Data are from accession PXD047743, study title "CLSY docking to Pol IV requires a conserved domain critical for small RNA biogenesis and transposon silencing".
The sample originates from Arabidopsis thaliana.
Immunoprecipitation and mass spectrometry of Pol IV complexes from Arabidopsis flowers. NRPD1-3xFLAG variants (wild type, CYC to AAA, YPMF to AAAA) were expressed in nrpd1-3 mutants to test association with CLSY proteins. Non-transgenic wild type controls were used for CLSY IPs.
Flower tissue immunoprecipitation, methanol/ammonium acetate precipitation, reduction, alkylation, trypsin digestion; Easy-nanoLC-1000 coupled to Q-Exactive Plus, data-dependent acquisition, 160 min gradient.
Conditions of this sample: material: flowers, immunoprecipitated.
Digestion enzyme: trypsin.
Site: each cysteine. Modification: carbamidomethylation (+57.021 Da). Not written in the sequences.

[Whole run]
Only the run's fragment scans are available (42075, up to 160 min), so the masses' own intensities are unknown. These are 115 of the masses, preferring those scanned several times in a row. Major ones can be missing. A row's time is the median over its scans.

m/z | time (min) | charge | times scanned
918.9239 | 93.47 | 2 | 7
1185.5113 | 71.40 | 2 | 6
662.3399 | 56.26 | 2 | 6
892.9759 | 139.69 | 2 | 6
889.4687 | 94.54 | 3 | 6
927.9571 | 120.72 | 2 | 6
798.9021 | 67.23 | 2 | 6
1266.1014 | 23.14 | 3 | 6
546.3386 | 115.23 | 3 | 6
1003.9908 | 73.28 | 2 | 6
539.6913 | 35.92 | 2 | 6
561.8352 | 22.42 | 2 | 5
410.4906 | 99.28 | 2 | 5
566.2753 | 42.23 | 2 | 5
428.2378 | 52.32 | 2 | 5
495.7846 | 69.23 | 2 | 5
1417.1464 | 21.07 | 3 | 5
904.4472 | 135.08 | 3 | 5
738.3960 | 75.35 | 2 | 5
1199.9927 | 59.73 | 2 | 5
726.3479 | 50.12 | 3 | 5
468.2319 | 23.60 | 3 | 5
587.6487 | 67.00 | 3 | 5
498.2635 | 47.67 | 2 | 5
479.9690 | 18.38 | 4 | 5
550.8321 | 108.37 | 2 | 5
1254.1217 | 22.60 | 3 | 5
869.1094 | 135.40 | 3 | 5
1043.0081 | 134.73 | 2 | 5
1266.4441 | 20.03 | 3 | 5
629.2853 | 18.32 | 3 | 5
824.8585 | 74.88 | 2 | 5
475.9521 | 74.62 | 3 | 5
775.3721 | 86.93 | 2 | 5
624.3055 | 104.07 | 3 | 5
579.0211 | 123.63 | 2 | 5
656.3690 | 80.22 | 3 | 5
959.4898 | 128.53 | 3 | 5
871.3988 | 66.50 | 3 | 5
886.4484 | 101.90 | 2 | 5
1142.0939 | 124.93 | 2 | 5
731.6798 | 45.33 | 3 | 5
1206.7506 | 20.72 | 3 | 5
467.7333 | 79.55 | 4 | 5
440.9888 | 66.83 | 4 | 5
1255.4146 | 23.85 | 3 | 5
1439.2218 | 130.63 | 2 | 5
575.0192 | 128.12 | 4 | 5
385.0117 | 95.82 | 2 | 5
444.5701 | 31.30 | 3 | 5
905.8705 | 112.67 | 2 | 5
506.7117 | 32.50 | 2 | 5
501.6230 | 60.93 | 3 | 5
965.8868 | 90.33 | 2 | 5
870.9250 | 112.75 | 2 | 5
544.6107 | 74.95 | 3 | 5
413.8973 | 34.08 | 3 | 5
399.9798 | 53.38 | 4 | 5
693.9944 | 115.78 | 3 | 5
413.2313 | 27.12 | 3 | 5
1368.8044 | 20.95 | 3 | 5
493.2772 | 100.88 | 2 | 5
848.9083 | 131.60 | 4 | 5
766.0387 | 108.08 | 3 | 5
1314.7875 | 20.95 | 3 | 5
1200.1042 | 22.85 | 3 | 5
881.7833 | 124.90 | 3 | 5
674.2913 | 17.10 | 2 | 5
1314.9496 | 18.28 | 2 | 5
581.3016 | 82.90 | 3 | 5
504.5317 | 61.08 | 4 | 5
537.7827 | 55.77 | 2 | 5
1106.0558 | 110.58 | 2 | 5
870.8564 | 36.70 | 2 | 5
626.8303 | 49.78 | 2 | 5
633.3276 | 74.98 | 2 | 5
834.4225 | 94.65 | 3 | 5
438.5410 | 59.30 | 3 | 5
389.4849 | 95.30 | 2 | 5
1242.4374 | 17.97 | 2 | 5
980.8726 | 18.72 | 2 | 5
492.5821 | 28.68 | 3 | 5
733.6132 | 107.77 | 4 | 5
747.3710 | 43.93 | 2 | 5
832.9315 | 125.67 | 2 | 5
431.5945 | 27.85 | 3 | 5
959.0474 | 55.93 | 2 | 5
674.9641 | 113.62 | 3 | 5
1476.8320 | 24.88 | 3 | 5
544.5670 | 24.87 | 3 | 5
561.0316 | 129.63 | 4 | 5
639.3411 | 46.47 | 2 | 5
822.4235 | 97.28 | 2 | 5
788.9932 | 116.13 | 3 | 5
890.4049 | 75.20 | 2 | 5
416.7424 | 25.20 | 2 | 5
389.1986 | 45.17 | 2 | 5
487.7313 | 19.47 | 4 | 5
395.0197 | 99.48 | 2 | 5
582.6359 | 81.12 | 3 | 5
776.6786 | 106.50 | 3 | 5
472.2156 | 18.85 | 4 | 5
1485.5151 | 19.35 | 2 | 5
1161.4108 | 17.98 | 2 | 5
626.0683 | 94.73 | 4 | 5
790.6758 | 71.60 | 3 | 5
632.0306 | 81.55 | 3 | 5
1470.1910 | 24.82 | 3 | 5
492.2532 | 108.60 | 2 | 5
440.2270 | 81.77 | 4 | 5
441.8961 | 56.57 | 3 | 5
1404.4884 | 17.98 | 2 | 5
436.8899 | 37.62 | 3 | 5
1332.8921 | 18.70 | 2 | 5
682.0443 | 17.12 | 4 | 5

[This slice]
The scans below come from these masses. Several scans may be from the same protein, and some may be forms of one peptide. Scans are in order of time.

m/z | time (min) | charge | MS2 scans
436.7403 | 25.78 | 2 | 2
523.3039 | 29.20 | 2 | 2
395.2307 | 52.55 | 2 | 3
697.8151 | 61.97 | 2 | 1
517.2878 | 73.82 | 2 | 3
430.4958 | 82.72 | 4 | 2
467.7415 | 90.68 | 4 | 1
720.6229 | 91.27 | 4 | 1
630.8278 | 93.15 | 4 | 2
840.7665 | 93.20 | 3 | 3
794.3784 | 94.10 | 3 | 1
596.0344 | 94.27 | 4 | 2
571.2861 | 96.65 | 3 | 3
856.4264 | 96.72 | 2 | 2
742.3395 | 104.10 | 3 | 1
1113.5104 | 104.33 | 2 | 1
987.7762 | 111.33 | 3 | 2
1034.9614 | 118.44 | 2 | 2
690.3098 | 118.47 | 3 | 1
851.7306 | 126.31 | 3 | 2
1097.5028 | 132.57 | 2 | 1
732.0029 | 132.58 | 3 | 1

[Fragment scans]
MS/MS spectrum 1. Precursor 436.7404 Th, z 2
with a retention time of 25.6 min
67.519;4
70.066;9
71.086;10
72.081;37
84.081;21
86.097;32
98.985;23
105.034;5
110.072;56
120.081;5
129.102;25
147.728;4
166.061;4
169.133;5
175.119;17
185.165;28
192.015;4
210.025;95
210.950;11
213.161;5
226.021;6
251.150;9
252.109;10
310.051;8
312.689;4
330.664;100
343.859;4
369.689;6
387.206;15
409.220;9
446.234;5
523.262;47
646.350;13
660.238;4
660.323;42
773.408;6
Annotated peaks:
175.119 → y1 +R
409.220 → y3 +SF
523.262 → y4 +N
660.323 → y5 +H
330.664 → y5^2
773.408 → y6 +L
387.206 → y6^2
213.161 → b2 +VL
185.165 → a2
251.150 → LH internal
252.109 → HN internal
72.081 → immonium V
86.097 → immonium L/I
110.072 → immonium H
120.081 → immonium F
Interpretation: VLHNSFR [almost certain]
Protein: Uncharacterized protein At4g12070/F16J13_140 (At4g12070, Q94B03)

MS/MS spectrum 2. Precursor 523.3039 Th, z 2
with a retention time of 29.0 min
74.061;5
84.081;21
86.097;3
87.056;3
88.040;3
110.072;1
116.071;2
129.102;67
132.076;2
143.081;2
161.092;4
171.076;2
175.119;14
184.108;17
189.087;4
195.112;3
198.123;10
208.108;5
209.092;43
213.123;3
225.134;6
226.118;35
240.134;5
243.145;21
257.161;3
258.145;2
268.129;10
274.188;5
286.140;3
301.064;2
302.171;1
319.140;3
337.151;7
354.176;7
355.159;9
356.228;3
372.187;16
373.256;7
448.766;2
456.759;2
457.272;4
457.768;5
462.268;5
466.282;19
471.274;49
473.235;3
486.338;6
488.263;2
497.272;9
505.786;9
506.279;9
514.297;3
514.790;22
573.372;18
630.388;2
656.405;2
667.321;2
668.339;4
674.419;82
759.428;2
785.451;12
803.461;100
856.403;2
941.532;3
Annotated peaks:
175.119 → y1 +R
274.188 → y2 +V
373.256 → y3 +V
486.338 → y4 +I
573.372 → y5 +S
674.419 → y6 +T
803.461 → y7 +E
466.282 → y8^2 +K
243.145 → b2 +NK
372.187 → b3 +E
473.235 → b4 +T
257.161 → y2-NH3
356.228 → y3-NH3
656.405 → y6-H2O
785.451 → y7-H2O
457.272 → y8-H2O^2
457.768 → y8-NH3^2
225.134 → b2-H2O
226.118 → b2-NH3
354.176 → b3-H2O
355.159 → b3-NH3
87.056 → a1
514.297 → prec-H2O^2
514.790 → prec-NH3^2
161.092 → TS-CO internal
171.076 → TS-H2O internal
189.087 → TS internal
240.134 → KE-H2O internal
258.145 → KE internal
302.171 → TSI internal
74.061 → immonium T
84.081 → immonium K-NH3
86.097 → immonium L/I
Interpretation: NKETSIVVR [almost certain]
Protein: Uncharacterized protein At4g12070/F16J13_140 (At4g12070, Q94B03)

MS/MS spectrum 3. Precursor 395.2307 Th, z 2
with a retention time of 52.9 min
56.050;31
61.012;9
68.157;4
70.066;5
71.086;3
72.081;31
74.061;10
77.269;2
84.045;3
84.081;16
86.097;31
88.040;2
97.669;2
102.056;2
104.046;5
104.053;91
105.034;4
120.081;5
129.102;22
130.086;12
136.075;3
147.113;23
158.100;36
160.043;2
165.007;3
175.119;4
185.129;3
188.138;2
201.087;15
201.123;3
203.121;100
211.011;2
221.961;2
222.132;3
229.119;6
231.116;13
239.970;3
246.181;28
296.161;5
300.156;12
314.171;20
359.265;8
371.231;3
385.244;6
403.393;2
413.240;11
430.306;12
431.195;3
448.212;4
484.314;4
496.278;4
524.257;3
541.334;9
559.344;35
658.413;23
Annotated peaks:
147.113 → y1 +K
246.181 → y2 +V
359.265 → y3 +L
430.306 → y4 +A
559.344 → y5 +E
658.413 → y6 +V
231.116 → b2 +MV
431.195 → b4 +EA
129.102 → y1-H2O
130.086 → y1-NH3
541.334 → y5-H2O
203.121 → a2
185.129 → AL internal
201.087 → EA internal
201.123 → VE-CO internal
229.119 → VE internal
296.161 → EAL-H2O internal
300.156 → VEA internal
314.171 → EAL internal
413.240 → VEAL internal
72.081 → immonium V
84.045 → immonium E-H2O
84.081 → immonium K-NH3
86.097 → immonium L/I
102.056 → immonium E
104.053 → immonium M
Interpretation: MVEALVK [almost certain]
Protein: Uncharacterized protein At4g12070/F16J13_140 (At4g12070, Q94B03)

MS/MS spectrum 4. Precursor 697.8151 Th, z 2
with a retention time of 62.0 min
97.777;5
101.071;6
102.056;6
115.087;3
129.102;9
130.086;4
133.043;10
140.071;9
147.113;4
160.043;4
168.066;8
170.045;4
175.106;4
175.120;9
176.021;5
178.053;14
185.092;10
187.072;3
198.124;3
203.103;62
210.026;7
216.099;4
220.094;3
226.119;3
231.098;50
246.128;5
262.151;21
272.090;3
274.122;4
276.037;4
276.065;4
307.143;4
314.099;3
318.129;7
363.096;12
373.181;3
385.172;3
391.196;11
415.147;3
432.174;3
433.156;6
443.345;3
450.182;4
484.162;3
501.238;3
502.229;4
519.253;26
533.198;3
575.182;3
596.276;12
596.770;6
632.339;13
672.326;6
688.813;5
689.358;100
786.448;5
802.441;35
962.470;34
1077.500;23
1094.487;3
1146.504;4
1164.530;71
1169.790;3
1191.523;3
Annotated peaks:
175.120 → y1 +R
262.151 → y2 +S
391.196 → y3 +E
519.253 → y4 +Q
632.339 → y5 +L
689.358 → y6 +G
802.441 → y7 +L
962.470 → y8 +C
1077.500 → y9 +D
1164.530 → y10 +S
231.098 → b2 +TE
318.129 → b3 +S
433.156 → b4 +D
373.181 → y3-H2O
501.238 → y4-H2O
502.229 → y4-NH3
672.326 → y6-NH3
415.147 → b4-H2O
575.182 → b5-H2O
203.103 → a2
688.813 → prec-H2O^2
246.128 → CL-CO internal
274.122 → CL internal
276.065 → DC internal
363.096 → SDC internal
101.071 → immonium Q
102.056 → immonium E
133.043 → immonium C(cam)
Interpretation: TESDCLGLQESR [almost certain]
Protein: Uncharacterized protein At4g12070/F16J13_140 (At4g12070, Q94B03)

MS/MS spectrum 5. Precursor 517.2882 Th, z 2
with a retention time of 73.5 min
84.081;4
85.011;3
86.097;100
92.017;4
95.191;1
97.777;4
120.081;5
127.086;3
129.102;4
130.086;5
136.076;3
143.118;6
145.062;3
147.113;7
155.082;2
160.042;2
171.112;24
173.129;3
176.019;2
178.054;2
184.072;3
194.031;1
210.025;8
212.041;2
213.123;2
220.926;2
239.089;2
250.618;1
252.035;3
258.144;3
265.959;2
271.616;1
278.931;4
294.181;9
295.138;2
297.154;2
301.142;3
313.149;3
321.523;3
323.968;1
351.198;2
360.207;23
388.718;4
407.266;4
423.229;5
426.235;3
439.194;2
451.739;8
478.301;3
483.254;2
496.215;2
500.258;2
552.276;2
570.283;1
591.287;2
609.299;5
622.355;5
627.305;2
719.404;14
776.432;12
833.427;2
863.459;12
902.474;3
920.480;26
Annotated peaks:
147.113 → y1 +K
294.181 → y2 +F
407.266 → y3 +I
478.301 → y4 +A
622.355 → y6 +GS
719.404 → y7 +P
360.207 → y7^2
776.432 → y8 +G
388.718 → y8^2
863.459 → y9 +S
920.480 → y10 +G
171.112 → b2 +IG
258.144 → b3 +S
627.305 → b8
129.102 → y1-H2O
130.086 → y1-NH3
351.198 → y7-H2O^2
423.229 → y9-H2O^2
902.474 → y10-H2O
451.739 → y10-H2O^2
297.154 → b4-H2O
609.299 → b8-H2O
143.118 → a2
127.086 → GP-CO internal
145.062 → GS internal
155.082 → GP internal
313.149 → PGSA internal
426.235 → PGSAI internal
84.081 → immonium K-NH3
86.097 → immonium L/I
120.081 → immonium F
Interpretation: IGSGPGSAIFK [almost certain]
Protein: Uncharacterized protein At4g12070/F16J13_140 (At4g12070, Q94B03)

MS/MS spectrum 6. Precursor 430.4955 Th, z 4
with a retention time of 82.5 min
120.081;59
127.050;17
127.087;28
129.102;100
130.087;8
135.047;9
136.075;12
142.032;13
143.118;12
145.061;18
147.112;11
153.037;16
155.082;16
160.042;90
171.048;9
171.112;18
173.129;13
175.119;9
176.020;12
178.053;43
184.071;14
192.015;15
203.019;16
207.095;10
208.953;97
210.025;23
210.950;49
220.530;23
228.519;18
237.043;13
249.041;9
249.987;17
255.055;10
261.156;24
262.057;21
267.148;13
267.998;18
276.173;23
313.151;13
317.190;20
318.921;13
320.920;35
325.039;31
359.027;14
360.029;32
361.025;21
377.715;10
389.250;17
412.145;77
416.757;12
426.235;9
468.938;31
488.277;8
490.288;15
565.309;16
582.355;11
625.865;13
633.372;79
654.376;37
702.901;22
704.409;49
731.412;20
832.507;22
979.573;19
Against scan 5, the neutral mass is about 685.39 Da heavier. Shared peaks include that scan's b2 and y1. Shifted by that mass, divided by the ion's charge: scan 5's y2 to 979.573 (y9 here), y7^2 to 702.901 (y14^2 here), y8^2 to 731.412 (y15^2 here).
Annotated peaks:
147.112 → y1 +K
261.156 → y3 +GG
389.250 → y4 +K
633.372 → y6 +PF
317.190 → y6^2
704.409 → y7 +A
832.507 → y8 +K
416.757 → y8^2
979.573 → y9 +F
490.288 → y9^2
582.355 → y11^2 +AI
625.865 → y12^2 +S
654.376 → y13^2 +G
702.901 → y14^2 +P
468.938 → y14^3
731.412 → y15^2 +G
171.112 → b2 +IG
129.102 → y1-H2O
130.087 → y1-NH3
143.118 → a2
426.235 → prec-NH3^4
313.151 → PGSA internal
120.081 → immonium F
Interpretation: IGSGPGSAIFKAPFKGGK [almost certain]
Protein: Uncharacterized protein At4g12070/F16J13_140 (At4g12070, Q94B03)

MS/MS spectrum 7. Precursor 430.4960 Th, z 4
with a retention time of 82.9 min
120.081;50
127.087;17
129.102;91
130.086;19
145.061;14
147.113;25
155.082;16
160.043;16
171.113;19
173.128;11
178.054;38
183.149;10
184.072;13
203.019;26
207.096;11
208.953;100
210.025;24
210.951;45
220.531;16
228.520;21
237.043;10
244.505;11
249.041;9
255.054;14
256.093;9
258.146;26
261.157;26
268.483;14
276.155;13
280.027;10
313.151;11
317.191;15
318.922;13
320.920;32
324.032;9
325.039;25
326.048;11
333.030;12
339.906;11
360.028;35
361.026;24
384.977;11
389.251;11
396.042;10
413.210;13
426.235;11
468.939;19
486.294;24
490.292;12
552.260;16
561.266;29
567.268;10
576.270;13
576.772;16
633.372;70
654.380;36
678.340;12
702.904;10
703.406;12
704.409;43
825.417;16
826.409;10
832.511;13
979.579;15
The same precursor as scan 6 and at about the same time. Recurring here: scan 6's y6^2, y7, y8, y9, y9^2, y13^2, y14^2 and y14^3.
Annotated peaks:
147.113 → y1 +K
261.157 → y3 +GG
389.251 → y4 +K
633.372 → y6 +PF
317.191 → y6^2
704.409 → y7 +A
832.511 → y8 +K
979.579 → y9 +F
490.292 → y9^2
654.380 → y13^2
702.904 → y14^2 +P
468.939 → y14^3
171.113 → b2 +IG
258.146 → b3 +S
129.102 → y1-H2O
130.086 → y1-NH3
426.235 → prec-NH3^4
313.151 → PGSA internal
120.081 → immonium F
703.406 → y14^2 isotope
Interpretation: IGSGPGSAIFKAPFKGGK [almost certain]
Protein: Uncharacterized protein At4g12070/F16J13_140 (At4g12070, Q94B03)

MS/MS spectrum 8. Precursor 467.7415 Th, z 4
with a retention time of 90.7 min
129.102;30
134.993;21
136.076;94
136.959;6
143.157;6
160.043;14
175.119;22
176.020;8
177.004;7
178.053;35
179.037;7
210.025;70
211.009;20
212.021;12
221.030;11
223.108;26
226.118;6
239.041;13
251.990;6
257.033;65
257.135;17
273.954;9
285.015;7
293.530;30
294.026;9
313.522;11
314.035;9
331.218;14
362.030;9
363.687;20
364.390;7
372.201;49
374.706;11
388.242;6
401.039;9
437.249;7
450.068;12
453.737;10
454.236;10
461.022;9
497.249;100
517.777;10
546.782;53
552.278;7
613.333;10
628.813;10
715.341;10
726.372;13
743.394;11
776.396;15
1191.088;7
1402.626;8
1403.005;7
Annotated peaks:
175.119 → y1 +R
331.218 → y2 +R
743.394 → y5 +PWE
372.201 → y5^2
453.737 → y6^2 +Y
497.249 → y7^2 +S
546.782 → y8^2 +V
613.333 → b6
776.396 → b7 +Y
726.372 → y5-NH3
363.687 → y5-NH3^2
136.076 → immonium Y
454.236 → y6^2 isotope
Interpretation: AKLQDGYVSYPWERR [almost certain]
Protein: Uncharacterized protein At4g12070/F16J13_140 (At4g12070, Q94B03)

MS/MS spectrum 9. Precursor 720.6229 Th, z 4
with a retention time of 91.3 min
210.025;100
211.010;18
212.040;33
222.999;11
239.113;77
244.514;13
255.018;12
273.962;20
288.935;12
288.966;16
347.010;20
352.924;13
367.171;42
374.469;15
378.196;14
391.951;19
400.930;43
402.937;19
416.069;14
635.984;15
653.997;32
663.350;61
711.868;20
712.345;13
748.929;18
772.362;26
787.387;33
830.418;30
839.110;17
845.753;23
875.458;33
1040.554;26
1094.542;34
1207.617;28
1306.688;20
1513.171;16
Annotated peaks:
378.196 → y4
1094.542 → y10
1207.617 → y11 +L
1306.688 → y12 +V
239.113 → b2 +TH
367.171 → b3 +Q
787.387 → b15^2
830.418 → y16-H2O^2
Interpretation: THQPESPTARPGNTVVLSIDCLKGSSK [about even]
Protein: Uncharacterized protein At4g12070/F16J13_140 (At4g12070, Q94B03), if the peptide is right

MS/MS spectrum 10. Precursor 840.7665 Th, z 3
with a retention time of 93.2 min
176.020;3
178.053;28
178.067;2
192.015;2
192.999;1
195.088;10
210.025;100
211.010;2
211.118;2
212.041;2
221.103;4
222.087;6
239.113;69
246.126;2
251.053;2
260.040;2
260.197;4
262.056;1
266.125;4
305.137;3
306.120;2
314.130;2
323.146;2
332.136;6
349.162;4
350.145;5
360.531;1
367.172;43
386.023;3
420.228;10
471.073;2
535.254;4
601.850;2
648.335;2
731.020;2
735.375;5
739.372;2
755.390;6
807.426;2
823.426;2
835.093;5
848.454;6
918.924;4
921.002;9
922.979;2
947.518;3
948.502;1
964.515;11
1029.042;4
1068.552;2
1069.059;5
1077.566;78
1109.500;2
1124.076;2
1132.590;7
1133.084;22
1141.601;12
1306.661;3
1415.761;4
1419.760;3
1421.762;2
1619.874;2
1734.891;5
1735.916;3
Annotated peaks:
260.197 → y2 +LK
420.228 → y3 +C
535.254 → y4 +D
648.335 → y5 +I
735.375 → y6 +S
848.454 → y7 +L
947.518 → y8 +V
1415.761 → y13
921.002 → y17^2
964.515 → y18^2 +S
1029.042 → y19^2 +E
1077.566 → y20^2 +P
1141.601 → y21^2 +Q
239.113 → b2 +TH
367.172 → b3 +Q
1068.552 → y20-H2O^2
1069.059 → y20-NH3^2
1132.590 → y21-H2O^2
1133.084 → y21-NH3^2
221.103 → b2-H2O
349.162 → b3-H2O
350.145 → b3-NH3
332.136 → b6-NH3^2
211.118 → a2
835.093 → prec-NH3^3
266.125 → HQ internal
Interpretation: THQPESPTARPGNTVVLSIDCLK [almost certain]
Protein: Uncharacterized protein At4g12070/F16J13_140 (At4g12070, Q94B03)

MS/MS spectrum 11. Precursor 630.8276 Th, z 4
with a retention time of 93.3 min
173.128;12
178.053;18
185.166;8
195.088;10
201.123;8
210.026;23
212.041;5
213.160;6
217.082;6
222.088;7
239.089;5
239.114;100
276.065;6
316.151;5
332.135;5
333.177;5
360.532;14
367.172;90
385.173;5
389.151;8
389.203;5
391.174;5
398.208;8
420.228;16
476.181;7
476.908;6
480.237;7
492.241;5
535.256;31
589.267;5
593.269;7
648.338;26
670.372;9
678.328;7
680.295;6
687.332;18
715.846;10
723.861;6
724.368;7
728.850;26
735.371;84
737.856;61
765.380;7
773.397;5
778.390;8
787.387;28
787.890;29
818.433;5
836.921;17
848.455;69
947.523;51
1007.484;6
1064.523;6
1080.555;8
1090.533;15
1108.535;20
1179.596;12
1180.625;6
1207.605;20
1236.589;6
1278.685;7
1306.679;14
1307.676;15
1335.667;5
The same neutral mass as scan 10, at another charge and at about the same time. The peaks in common include scan 10's b2, b3, y3, y4, y5, y6, y7 and y8.
Annotated peaks:
420.228 → y3 +CLK
535.256 → y4 +D
648.338 → y5 +I
735.371 → y6 +S
848.455 → y7 +L
947.523 → y8 +V
239.114 → b2 +TH
367.172 → b3 +Q
593.269 → b5 +PE
680.295 → b6 +S
687.332 → b13^2
737.856 → b14^2 +T
492.241 → b14^3
787.387 → b15^2 +V
836.921 → b16^2 +V
678.328 → b13-H2O^2
728.850 → b14-H2O^2
778.390 → b15-H2O^2
173.128 → TV-CO internal
185.166 → VL-CO internal
201.123 → TV internal
213.160 → VL internal
217.082 → ES internal
276.065 → DC internal
316.151 → SID internal
389.151 → IDC internal
476.181 → SIDC internal
787.890 → b15^2 isotope
Interpretation: THQPESPTARPGNTVVLSIDCLK [almost certain]
Protein: Uncharacterized protein At4g12070/F16J13_140 (At4g12070, Q94B03)

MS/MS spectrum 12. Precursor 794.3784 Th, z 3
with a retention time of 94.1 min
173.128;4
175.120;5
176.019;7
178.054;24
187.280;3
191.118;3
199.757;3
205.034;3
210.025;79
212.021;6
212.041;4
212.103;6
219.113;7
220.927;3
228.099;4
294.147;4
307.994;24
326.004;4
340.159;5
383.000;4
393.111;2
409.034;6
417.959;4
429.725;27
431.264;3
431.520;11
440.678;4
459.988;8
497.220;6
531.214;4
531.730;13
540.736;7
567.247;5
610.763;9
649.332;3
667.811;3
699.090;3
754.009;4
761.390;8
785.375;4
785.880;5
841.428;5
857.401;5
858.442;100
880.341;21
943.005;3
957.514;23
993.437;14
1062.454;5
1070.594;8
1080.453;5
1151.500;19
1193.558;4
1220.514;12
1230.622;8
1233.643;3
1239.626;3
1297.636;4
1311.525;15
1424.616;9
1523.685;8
Annotated peaks:
175.120 → y1 +R
761.390 → y7
858.442 → y8 +P
429.725 → y8^2
957.514 → y9 +V
1070.594 → y10 +I
1230.622 → y11 +C
531.214 → b5
880.341 → b8 +FSD
440.678 → b8^2
993.437 → b9 +L
497.220 → b9^2
1080.453 → b10 +S
540.736 → b10^2
1151.500 → b11 +A
1311.525 → b12 +C
1424.616 → b13 +I
1523.685 → b14 +V
841.428 → y8-NH3
1062.454 → b10-H2O
531.730 → b10-H2O^2
567.247 → b11-H2O^2
212.103 → PN internal
Interpretation: RGSDDFSDLSACIVPNESAGKR [highly likely]
Protein: Uncharacterized protein At4g12070/F16J13_140 (At4g12070, Q94B03)

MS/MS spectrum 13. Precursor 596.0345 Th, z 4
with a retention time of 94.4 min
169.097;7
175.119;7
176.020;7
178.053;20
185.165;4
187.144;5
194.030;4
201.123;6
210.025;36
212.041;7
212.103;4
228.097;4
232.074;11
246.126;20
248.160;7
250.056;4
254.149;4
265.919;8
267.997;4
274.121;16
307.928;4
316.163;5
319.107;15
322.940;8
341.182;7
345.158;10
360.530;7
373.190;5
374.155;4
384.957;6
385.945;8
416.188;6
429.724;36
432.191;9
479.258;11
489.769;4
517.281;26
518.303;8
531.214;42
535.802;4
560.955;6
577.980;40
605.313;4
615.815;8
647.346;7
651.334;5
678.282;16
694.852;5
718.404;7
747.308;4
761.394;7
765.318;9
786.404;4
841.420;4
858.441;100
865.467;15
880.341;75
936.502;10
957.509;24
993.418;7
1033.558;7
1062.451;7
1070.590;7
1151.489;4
Same neutral mass as scan 12, in a different charge state and at about the same time. The peaks in common include scan 12's b9, b11, y1, y7, y8, y8^2, y9 and y10.
Annotated peaks:
175.119 → y1 +R
518.303 → y5
647.346 → y6 +E
761.394 → y7 +N
858.441 → y8 +P
429.724 → y8^2
957.509 → y9 +V
479.258 → y9^2
1070.590 → y10 +I
535.802 → y10^2
615.815 → y11^2 +C
651.334 → y12^2 +A
694.852 → y13^2 +S
416.188 → b4
531.214 → b5 +D
678.282 → b6 +F
765.318 → b7 +S
880.341 → b8 +D
993.418 → b9 +L
1151.489 → b11 +SA
841.420 → y8-NH3
747.308 → b7-H2O
374.155 → b7-H2O^2
1062.451 → b10-H2O
201.123 → LS internal
212.103 → PN internal
232.074 → AC internal
246.126 → CI-CO internal
274.121 → CI internal
319.107 → SAC internal
345.158 → ACI internal
373.190 → CIV internal
432.191 → LSAC internal
Interpretation: RGSDDFSDLSACIVPNESAGKR [almost certain]
Protein: Uncharacterized protein At4g12070/F16J13_140 (At4g12070, Q94B03)

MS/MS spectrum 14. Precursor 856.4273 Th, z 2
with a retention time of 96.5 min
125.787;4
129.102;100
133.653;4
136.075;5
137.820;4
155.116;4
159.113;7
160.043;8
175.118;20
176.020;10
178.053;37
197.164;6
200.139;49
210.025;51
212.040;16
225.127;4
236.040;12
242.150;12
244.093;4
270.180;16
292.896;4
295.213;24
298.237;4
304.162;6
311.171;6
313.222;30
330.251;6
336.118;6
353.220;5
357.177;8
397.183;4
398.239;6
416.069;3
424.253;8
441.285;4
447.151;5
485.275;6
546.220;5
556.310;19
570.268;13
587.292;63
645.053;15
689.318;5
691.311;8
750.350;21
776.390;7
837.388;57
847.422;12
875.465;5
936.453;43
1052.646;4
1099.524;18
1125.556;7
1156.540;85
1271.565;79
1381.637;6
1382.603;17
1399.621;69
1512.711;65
Compared with scan 8, the neutral mass is about 156.10 Da lighter. The peaks in common include scan 8's b7 and y1. Moved by the same mass: that scan's y5 to 587.292 (y4 here).
Annotated peaks:
175.118 → y1 +R
304.162 → y2 +E
587.292 → y4 +PW
750.350 → y5 +Y
837.388 → y6 +S
936.453 → y7 +V
1099.524 → y8 +Y
1156.540 → y9 +G
1271.565 → y10 +D
1399.621 → y11 +Q
1512.711 → y12 +L
200.139 → b2 +AK
313.222 → b3 +L
441.285 → b4 +Q
556.310 → b5 +D
776.390 → b7 +GY
875.465 → b8 +V
1125.556 → b10 +SY
570.268 → y4-NH3
1382.603 → y11-NH3
691.311 → y11-H2O^2
295.213 → b3-H2O
424.253 → b4-NH3
847.422 → prec-H2O^2
242.150 → LQ internal
244.093 → QD internal
336.118 → DGY internal
357.177 → LQD internal
136.075 → immonium Y
Interpretation: AKLQDGYVSYPWER [almost certain]
Protein: Uncharacterized protein At4g12070/F16J13_140 (At4g12070, Q94B03)

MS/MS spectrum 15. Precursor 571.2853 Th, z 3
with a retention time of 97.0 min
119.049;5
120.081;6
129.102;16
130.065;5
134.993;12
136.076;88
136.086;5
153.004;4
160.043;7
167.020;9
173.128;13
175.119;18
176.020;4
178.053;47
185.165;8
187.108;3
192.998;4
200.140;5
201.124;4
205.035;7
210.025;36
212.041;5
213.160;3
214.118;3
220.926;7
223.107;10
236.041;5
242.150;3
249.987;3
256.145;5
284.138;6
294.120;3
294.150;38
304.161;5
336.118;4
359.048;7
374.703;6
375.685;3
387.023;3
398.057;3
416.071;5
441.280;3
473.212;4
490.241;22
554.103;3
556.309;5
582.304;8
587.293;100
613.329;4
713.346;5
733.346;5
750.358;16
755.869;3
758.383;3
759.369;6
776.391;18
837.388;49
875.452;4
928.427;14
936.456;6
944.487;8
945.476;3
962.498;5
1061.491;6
Same neutral mass as scan 14, in a different charge state and at about the same time. The peaks in common include that scan's b5, b7, y1, y2, y4, y5, y6 and y7.
Annotated peaks:
175.119 → y1 +R
304.161 → y2 +E
490.241 → y3 +W
587.293 → y4 +P
294.150 → y4^2
750.358 → y5 +Y
375.685 → y5^2
837.388 → y6 +S
936.456 → y7 +V
200.140 → b2 +AK
441.280 → b4 +LQ
556.309 → b5 +D
613.329 → b6 +G
776.391 → b7 +Y
962.498 → b9 +VS
473.212 → y3-NH3
758.383 → b7-H2O
759.369 → b7-NH3
944.487 → b9-H2O
945.476 → b9-NH3
187.108 → VS internal
242.150 → LQ internal
256.145 → PW-CO internal
284.138 → PW internal
336.118 → DGY internal
136.076 → immonium Y
Interpretation: AKLQDGYVSYPWER [almost certain]
Protein: Uncharacterized protein At4g12070/F16J13_140 (At4g12070, Q94B03)

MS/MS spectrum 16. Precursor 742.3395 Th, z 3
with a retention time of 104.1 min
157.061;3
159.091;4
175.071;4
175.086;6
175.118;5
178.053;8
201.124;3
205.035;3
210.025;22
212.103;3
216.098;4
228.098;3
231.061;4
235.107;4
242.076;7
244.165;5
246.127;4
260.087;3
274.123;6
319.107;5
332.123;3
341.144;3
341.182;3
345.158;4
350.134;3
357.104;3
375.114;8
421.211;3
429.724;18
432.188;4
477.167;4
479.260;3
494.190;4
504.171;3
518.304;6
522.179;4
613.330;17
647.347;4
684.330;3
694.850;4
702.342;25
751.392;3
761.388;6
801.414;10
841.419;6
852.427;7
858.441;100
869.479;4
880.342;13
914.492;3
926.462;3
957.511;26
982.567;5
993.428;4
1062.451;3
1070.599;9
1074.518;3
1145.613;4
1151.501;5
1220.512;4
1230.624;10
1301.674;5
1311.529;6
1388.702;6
Relative to scan 13, the neutral mass is about 156.11 Da lighter. Recurring here: that scan's y6, y7, y8, y8^2, y9, y9^2, y10 and y13^2. Moved by the same mass: scan 13's b6 to 522.179 (b5 here).
Annotated peaks:
175.118 → y1 +R
518.304 → y5
647.347 → y6 +E
761.388 → y7 +N
858.441 → y8 +P
429.724 → y8^2
957.511 → y9 +V
479.260 → y9^2
1070.599 → y10 +I
1230.624 → y11 +C
1388.702 → y13 +SA
694.850 → y13^2
751.392 → y14^2 +L
852.427 → y16^2 +SD
260.087 → b3 +GSD
375.114 → b4 +D
522.179 → b5 +F
841.419 → y8-NH3
421.211 → y8-NH3^2
242.076 → b3-H2O
357.104 → b4-H2O
504.171 → b5-H2O
494.190 → a5
201.124 → LS internal
212.103 → PN internal
216.098 → SAG internal
231.061 → DD internal
235.107 → FS internal
246.127 → CI-CO internal
274.123 → CI internal
319.107 → SAC internal
332.123 → DFS-H2O internal
341.144 → PNE internal
345.158 → ACI internal
350.134 → DFS internal
432.188 → LSAC internal
Interpretation: GSDDFSDLSACIVPNESAGKR [almost certain]
Protein: Uncharacterized protein At4g12070/F16J13_140 (At4g12070, Q94B03)

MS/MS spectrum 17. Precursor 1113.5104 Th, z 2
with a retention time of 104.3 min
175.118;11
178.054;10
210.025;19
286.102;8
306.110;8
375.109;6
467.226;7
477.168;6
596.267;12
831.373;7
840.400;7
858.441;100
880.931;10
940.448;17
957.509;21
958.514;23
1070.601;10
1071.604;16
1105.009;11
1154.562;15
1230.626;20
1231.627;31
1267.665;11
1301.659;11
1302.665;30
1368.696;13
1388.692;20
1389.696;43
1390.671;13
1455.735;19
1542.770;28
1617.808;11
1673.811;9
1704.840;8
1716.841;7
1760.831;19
Annotated peaks:
175.118 → y1 +R
858.441 → y8
957.509 → y9 +V
1070.601 → y10 +I
1230.626 → y11 +C
1301.659 → y12 +A
1388.692 → y13 +S
958.514 → y9 isotope
1071.604 → y10 isotope
1231.627 → y11 isotope
1302.665 → y12 isotope
1389.696 → y13 isotope
Interpretation: GSDDFSDLSACIVPNESAGKR selected as M+1 [highly likely]
Protein: Uncharacterized protein At4g12070/F16J13_140 (At4g12070, Q94B03)

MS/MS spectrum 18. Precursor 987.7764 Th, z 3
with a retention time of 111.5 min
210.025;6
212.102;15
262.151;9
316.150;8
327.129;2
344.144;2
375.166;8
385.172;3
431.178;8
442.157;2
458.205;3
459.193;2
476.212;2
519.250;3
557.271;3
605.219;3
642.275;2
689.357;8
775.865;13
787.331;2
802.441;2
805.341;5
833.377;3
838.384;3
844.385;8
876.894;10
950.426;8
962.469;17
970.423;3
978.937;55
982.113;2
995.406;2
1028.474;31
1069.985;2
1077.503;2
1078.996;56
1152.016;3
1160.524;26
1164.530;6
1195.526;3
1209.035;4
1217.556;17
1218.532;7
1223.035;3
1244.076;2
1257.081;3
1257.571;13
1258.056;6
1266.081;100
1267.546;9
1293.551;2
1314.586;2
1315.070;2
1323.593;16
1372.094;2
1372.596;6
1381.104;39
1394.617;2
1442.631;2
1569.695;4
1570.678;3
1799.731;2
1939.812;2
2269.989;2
Relative to scan 4, this peptide measures about 1566.69 Da heavier. Recurring here: that scan's y2, y4, y6, y7, y8, y9 and y10.
Annotated peaks:
262.151 → y2 +SR
519.250 → y4 +QE
689.357 → y6 +GL
802.441 → y7 +L
962.469 → y8 +C
1077.503 → y9 +D
1164.530 → y10 +S
1394.617 → y12 +TE
775.865 → y13^2 +R
833.377 → y14^2 +D
876.894 → y15^2 +S
950.426 → y16^2 +F
978.937 → y17^2 +G
1028.474 → y18^2 +V
1078.996 → y19^2 +T
1160.524 → y20^2 +Y
1217.556 → y21^2 +N
1266.081 → y22^2 +P
1323.593 → y23^2 +D
1381.104 → y24^2 +D
316.150 → b3 +SID
431.178 → b4 +D
642.275 → b6 +PN
805.341 → b7 +Y
970.423 → y17-NH3^2
1069.985 → y19-H2O^2
1152.016 → y20-NH3^2
1209.035 → y21-NH3^2
1257.081 → y22-H2O^2
1257.571 → y22-NH3^2
1314.586 → y23-H2O^2
1315.070 → y23-NH3^2
1372.094 → y24-H2O^2
1372.596 → y24-NH3^2
787.331 → b7-H2O
982.113 → prec-NH3^3
212.102 → PN internal
327.129 → DPN internal
344.144 → IDD internal
375.166 → PNY internal
442.157 → DDPN internal
476.212 → PNYT internal
Interpretation: SIDDPNYTVGFSDRTESDCLGLQESR [almost certain]
Protein: Uncharacterized protein At4g12070/F16J13_140 (At4g12070, Q94B03)

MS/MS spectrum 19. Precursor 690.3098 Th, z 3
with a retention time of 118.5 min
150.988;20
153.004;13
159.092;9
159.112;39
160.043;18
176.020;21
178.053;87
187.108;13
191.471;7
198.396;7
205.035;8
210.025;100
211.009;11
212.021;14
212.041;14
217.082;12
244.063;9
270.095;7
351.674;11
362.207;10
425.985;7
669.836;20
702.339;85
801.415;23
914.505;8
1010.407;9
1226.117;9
Against scan 16, the neutral mass is about 156.09 Da lighter. Shifted by that mass, divided by the ion's charge: scan 16's y5 to 362.207 (y4 here), y8 to 702.339 (y7 here), y8^2 to 351.674 (y7^2 here), y9 to 801.415 (y8 here), y10 to 914.505 (y9 here).
Annotated peaks:
362.207 → y4
702.339 → y7 +PNE
351.674 → y7^2
801.415 → y8 +V
914.505 → y9 +I
187.108 → y2-NH3
Interpretation: GSDDFSDLSACIVPNESAGK [about even]
Protein: Uncharacterized protein At4g12070/F16J13_140 (At4g12070, Q94B03), if the peptide is right

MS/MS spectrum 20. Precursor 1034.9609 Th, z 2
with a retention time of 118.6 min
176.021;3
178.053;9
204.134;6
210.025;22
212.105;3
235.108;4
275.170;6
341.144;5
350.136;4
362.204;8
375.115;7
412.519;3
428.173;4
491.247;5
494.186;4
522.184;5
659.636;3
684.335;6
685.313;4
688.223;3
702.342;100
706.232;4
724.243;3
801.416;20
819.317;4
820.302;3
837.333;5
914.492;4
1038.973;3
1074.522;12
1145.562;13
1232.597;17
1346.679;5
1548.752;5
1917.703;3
Relative to scan 16, the neutral mass is about 156.09 Da lighter. Recurring here: scan 16's b4 and b5. Moved by the same mass: scan 16's y6 to 491.247 (y5 here), y8 to 702.342 (y7 here), y9 to 801.416 (y8 here), y10 to 914.492 (y9 here), y11 to 1074.522 (y10 here).
Annotated peaks:
204.134 → y2 +GK
275.170 → y3 +A
362.204 → y4 +S
491.247 → y5 +E
702.342 → y7 +PN
801.416 → y8 +V
914.492 → y9 +I
1074.522 → y10 +C
1145.562 → y11 +A
1232.597 → y12 +S
375.115 → b4
522.184 → b5 +F
724.243 → b7 +SD
837.333 → b8 +L
684.335 → y7-H2O
685.313 → y7-NH3
706.232 → b7-H2O
819.317 → b8-H2O
494.186 → a5
212.105 → PN internal
235.108 → FS internal
341.144 → PNE internal
350.136 → DFS internal
Interpretation: GSDDFSDLSACIVPNESAGK [almost certain]
Protein: Uncharacterized protein At4g12070/F16J13_140 (At4g12070, Q94B03)

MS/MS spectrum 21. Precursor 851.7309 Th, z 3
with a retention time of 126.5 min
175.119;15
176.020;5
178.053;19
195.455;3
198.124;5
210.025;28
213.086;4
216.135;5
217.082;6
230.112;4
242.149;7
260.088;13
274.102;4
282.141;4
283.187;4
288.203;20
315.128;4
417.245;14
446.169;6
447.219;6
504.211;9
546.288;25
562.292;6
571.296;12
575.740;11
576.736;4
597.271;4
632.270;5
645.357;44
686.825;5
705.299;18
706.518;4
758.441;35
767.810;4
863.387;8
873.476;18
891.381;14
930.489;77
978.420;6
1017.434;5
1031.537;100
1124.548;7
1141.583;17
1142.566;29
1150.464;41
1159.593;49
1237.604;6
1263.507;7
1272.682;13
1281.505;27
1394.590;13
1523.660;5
Annotated peaks:
175.119 → y1 +R
288.203 → y2 +I
417.245 → y3 +E
546.288 → y4 +E
645.357 → y5 +V
758.441 → y6 +I
873.476 → y7 +D
930.489 → y8 +G
1031.537 → y9 +T
1159.593 → y10 +Q
1272.682 → y11 +L
447.219 → b5
705.299 → b7 +EE
891.381 → b8 +W
978.420 → b9 +S
1150.464 → b11 +GD
575.740 → b11^2
1281.505 → b12 +M
1394.590 → b13 +L
1141.583 → y10-H2O
1142.566 → y10-NH3
571.296 → y10-H2O^2
1017.434 → b10-H2O
863.387 → a8
198.124 → SK-H2O internal
216.135 → SK internal
217.082 → SE internal
230.112 → QT internal
242.149 → LQ internal
260.088 → SGD internal
274.102 → TGD internal
446.169 → WSGD internal
Interpretation: GSSKSEEWSGDMLQTGDIVEEIR [almost certain]
Protein: Uncharacterized protein At4g12070/F16J13_140 (At4g12070, Q94B03)

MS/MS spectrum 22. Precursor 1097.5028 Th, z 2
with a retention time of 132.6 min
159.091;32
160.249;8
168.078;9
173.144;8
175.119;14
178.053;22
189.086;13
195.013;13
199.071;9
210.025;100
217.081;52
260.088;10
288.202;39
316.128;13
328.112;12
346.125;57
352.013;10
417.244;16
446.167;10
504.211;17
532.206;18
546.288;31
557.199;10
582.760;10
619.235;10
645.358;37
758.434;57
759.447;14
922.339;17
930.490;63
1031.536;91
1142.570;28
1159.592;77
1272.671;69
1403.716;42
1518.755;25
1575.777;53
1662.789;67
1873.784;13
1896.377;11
Relative to scan 21, this peptide measures about 359.18 Da lighter. Shared peaks include that scan's y3, y4, y5, y6, y8, y9, y10 and y11. Moved by the same mass: that scan's b7 to 346.125 (b3 here), b8 to 532.206 (b4 here), b9 to 619.235 (b5 here).
Annotated peaks:
175.119 → y1 +R
288.202 → y2 +I
417.244 → y3 +E
546.288 → y4 +E
645.358 → y5 +V
758.434 → y6 +I
930.490 → y8 +GD
1031.536 → y9 +T
1159.592 → y10 +Q
1272.671 → y11 +L
1403.716 → y12 +M
1518.755 → y13 +D
1575.777 → y14 +G
1662.789 → y15 +S
217.081 → b2 +SE
346.125 → b3 +E
532.206 → b4 +W
619.235 → b5 +S
1142.570 → y10-NH3
199.071 → b2-H2O
328.112 → b3-H2O
189.086 → a2
504.211 → a4
260.088 → SGD internal
316.128 → EW internal
446.167 → WSGD internal
159.091 → immonium W
Interpretation: SEEWSGDMLQTGDIVEEIR [almost certain]
Protein: Uncharacterized protein At4g12070/F16J13_140 (At4g12070, Q94B03)

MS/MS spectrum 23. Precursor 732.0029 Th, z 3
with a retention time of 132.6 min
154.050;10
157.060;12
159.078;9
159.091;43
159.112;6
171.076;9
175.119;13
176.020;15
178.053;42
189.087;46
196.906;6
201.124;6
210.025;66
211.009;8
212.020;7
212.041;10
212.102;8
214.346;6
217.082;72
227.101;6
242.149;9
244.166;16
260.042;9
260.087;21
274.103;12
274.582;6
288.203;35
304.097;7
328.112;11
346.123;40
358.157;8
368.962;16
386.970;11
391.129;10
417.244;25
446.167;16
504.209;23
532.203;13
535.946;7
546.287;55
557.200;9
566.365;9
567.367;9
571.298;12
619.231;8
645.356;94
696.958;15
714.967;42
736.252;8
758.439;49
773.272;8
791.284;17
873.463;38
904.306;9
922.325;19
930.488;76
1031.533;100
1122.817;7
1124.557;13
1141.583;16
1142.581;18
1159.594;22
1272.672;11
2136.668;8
The same neutral mass as scan 22, at another charge and at about the same time. Recurring here: scan 22's y3, y4, y5, y6, y8, y9, y10 and y11.
Annotated peaks:
175.119 → y1 +R
288.203 → y2 +I
417.244 → y3 +E
546.287 → y4 +E
645.356 → y5 +V
758.439 → y6 +I
873.463 → y7 +D
930.488 → y8 +G
1031.533 → y9 +T
1159.594 → y10 +Q
1272.672 → y11 +L
217.082 → b2 +SE
346.123 → b3 +E
532.203 → b4 +W
619.231 → b5 +S
791.284 → b7 +GD
922.325 → b8 +M
1141.583 → y10-H2O
571.298 → y10-H2O^2
328.112 → b3-H2O
773.272 → b7-H2O
904.306 → b8-H2O
189.087 → a2
504.209 → a4
159.078 → TG internal
242.149 → LQ internal
260.087 → SGD internal
274.103 → TGD internal
304.097 → GDM internal
391.129 → SGDM internal
446.167 → WSGD internal
159.091 → immonium W
1142.581 → y10-H2O isotope
Interpretation: SEEWSGDMLQTGDIVEEIR [almost certain]
Protein: Uncharacterized protein At4g12070/F16J13_140 (At4g12070, Q94B03)

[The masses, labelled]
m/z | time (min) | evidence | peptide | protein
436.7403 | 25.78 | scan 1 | VLHNSFR | Uncharacterized protein At4g12070/F16J13_140 (Q94B03)
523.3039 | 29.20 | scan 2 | NKETSIVVR | Uncharacterized protein At4g12070/F16J13_140 (Q94B03)
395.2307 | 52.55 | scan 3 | MVEALVK | Uncharacterized protein At4g12070/F16J13_140 (Q94B03)
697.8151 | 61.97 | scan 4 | TESDCLGLQESR | Uncharacterized protein At4g12070/F16J13_140 (Q94B03)
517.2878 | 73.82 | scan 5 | IGSGPGSAIFK | Uncharacterized protein At4g12070/F16J13_140 (Q94B03)
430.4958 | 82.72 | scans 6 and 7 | IGSGPGSAIFKAPFKGGK | Uncharacterized protein At4g12070/F16J13_140 (Q94B03)
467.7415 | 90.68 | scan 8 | AKLQDGYVSYPWERR | Uncharacterized protein At4g12070/F16J13_140 (Q94B03)
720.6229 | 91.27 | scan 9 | THQPESPTARPGNTVVLSIDCLKGSSK (uncertain) | Uncharacterized protein At4g12070/F16J13_140 (Q94B03), if the peptide is right
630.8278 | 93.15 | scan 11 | THQPESPTARPGNTVVLSIDCLK | Uncharacterized protein At4g12070/F16J13_140 (Q94B03)
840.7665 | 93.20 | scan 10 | THQPESPTARPGNTVVLSIDCLK | Uncharacterized protein At4g12070/F16J13_140 (Q94B03)
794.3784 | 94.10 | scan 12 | RGSDDFSDLSACIVPNESAGKR | Uncharacterized protein At4g12070/F16J13_140 (Q94B03)
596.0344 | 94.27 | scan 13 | RGSDDFSDLSACIVPNESAGKR | Uncharacterized protein At4g12070/F16J13_140 (Q94B03)
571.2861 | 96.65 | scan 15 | AKLQDGYVSYPWER | Uncharacterized protein At4g12070/F16J13_140 (Q94B03)
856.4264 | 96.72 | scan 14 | AKLQDGYVSYPWER | Uncharacterized protein At4g12070/F16J13_140 (Q94B03)
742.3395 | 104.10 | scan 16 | GSDDFSDLSACIVPNESAGKR | Uncharacterized protein At4g12070/F16J13_140 (Q94B03)
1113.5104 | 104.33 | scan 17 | GSDDFSDLSACIVPNESAGKR selected as M+1 | Uncharacterized protein At4g12070/F16J13_140 (Q94B03)
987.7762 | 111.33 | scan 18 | SIDDPNYTVGFSDRTESDCLGLQESR | Uncharacterized protein At4g12070/F16J13_140 (Q94B03)
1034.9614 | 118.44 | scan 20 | GSDDFSDLSACIVPNESAGK | Uncharacterized protein At4g12070/F16J13_140 (Q94B03)
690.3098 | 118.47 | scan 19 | GSDDFSDLSACIVPNESAGK (uncertain) | Uncharacterized protein At4g12070/F16J13_140 (Q94B03), if the peptide is right
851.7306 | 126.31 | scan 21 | GSSKSEEWSGDMLQTGDIVEEIR | Uncharacterized protein At4g12070/F16J13_140 (Q94B03)
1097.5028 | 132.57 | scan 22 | SEEWSGDMLQTGDIVEEIR | Uncharacterized protein At4g12070/F16J13_140 (Q94B03)
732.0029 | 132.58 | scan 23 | SEEWSGDMLQTGDIVEEIR | Uncharacterized protein At4g12070/F16J13_140 (Q94B03)

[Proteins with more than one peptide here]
- Scans 1, 2, 3, 4, 5, 6, 7, 8, 10, 11, 12, 13, 14, 15, 16, 17, 18, 20, 21, 22 and 23: 15 peptides of Uncharacterized protein At4g12070/F16J13_140 (At4g12070, Q94B03). These scans cover residues 4-67, 73-88, 91-112, 118-143 and 147-168 of its 483 residues. Scans 9 and 19 may belong here too.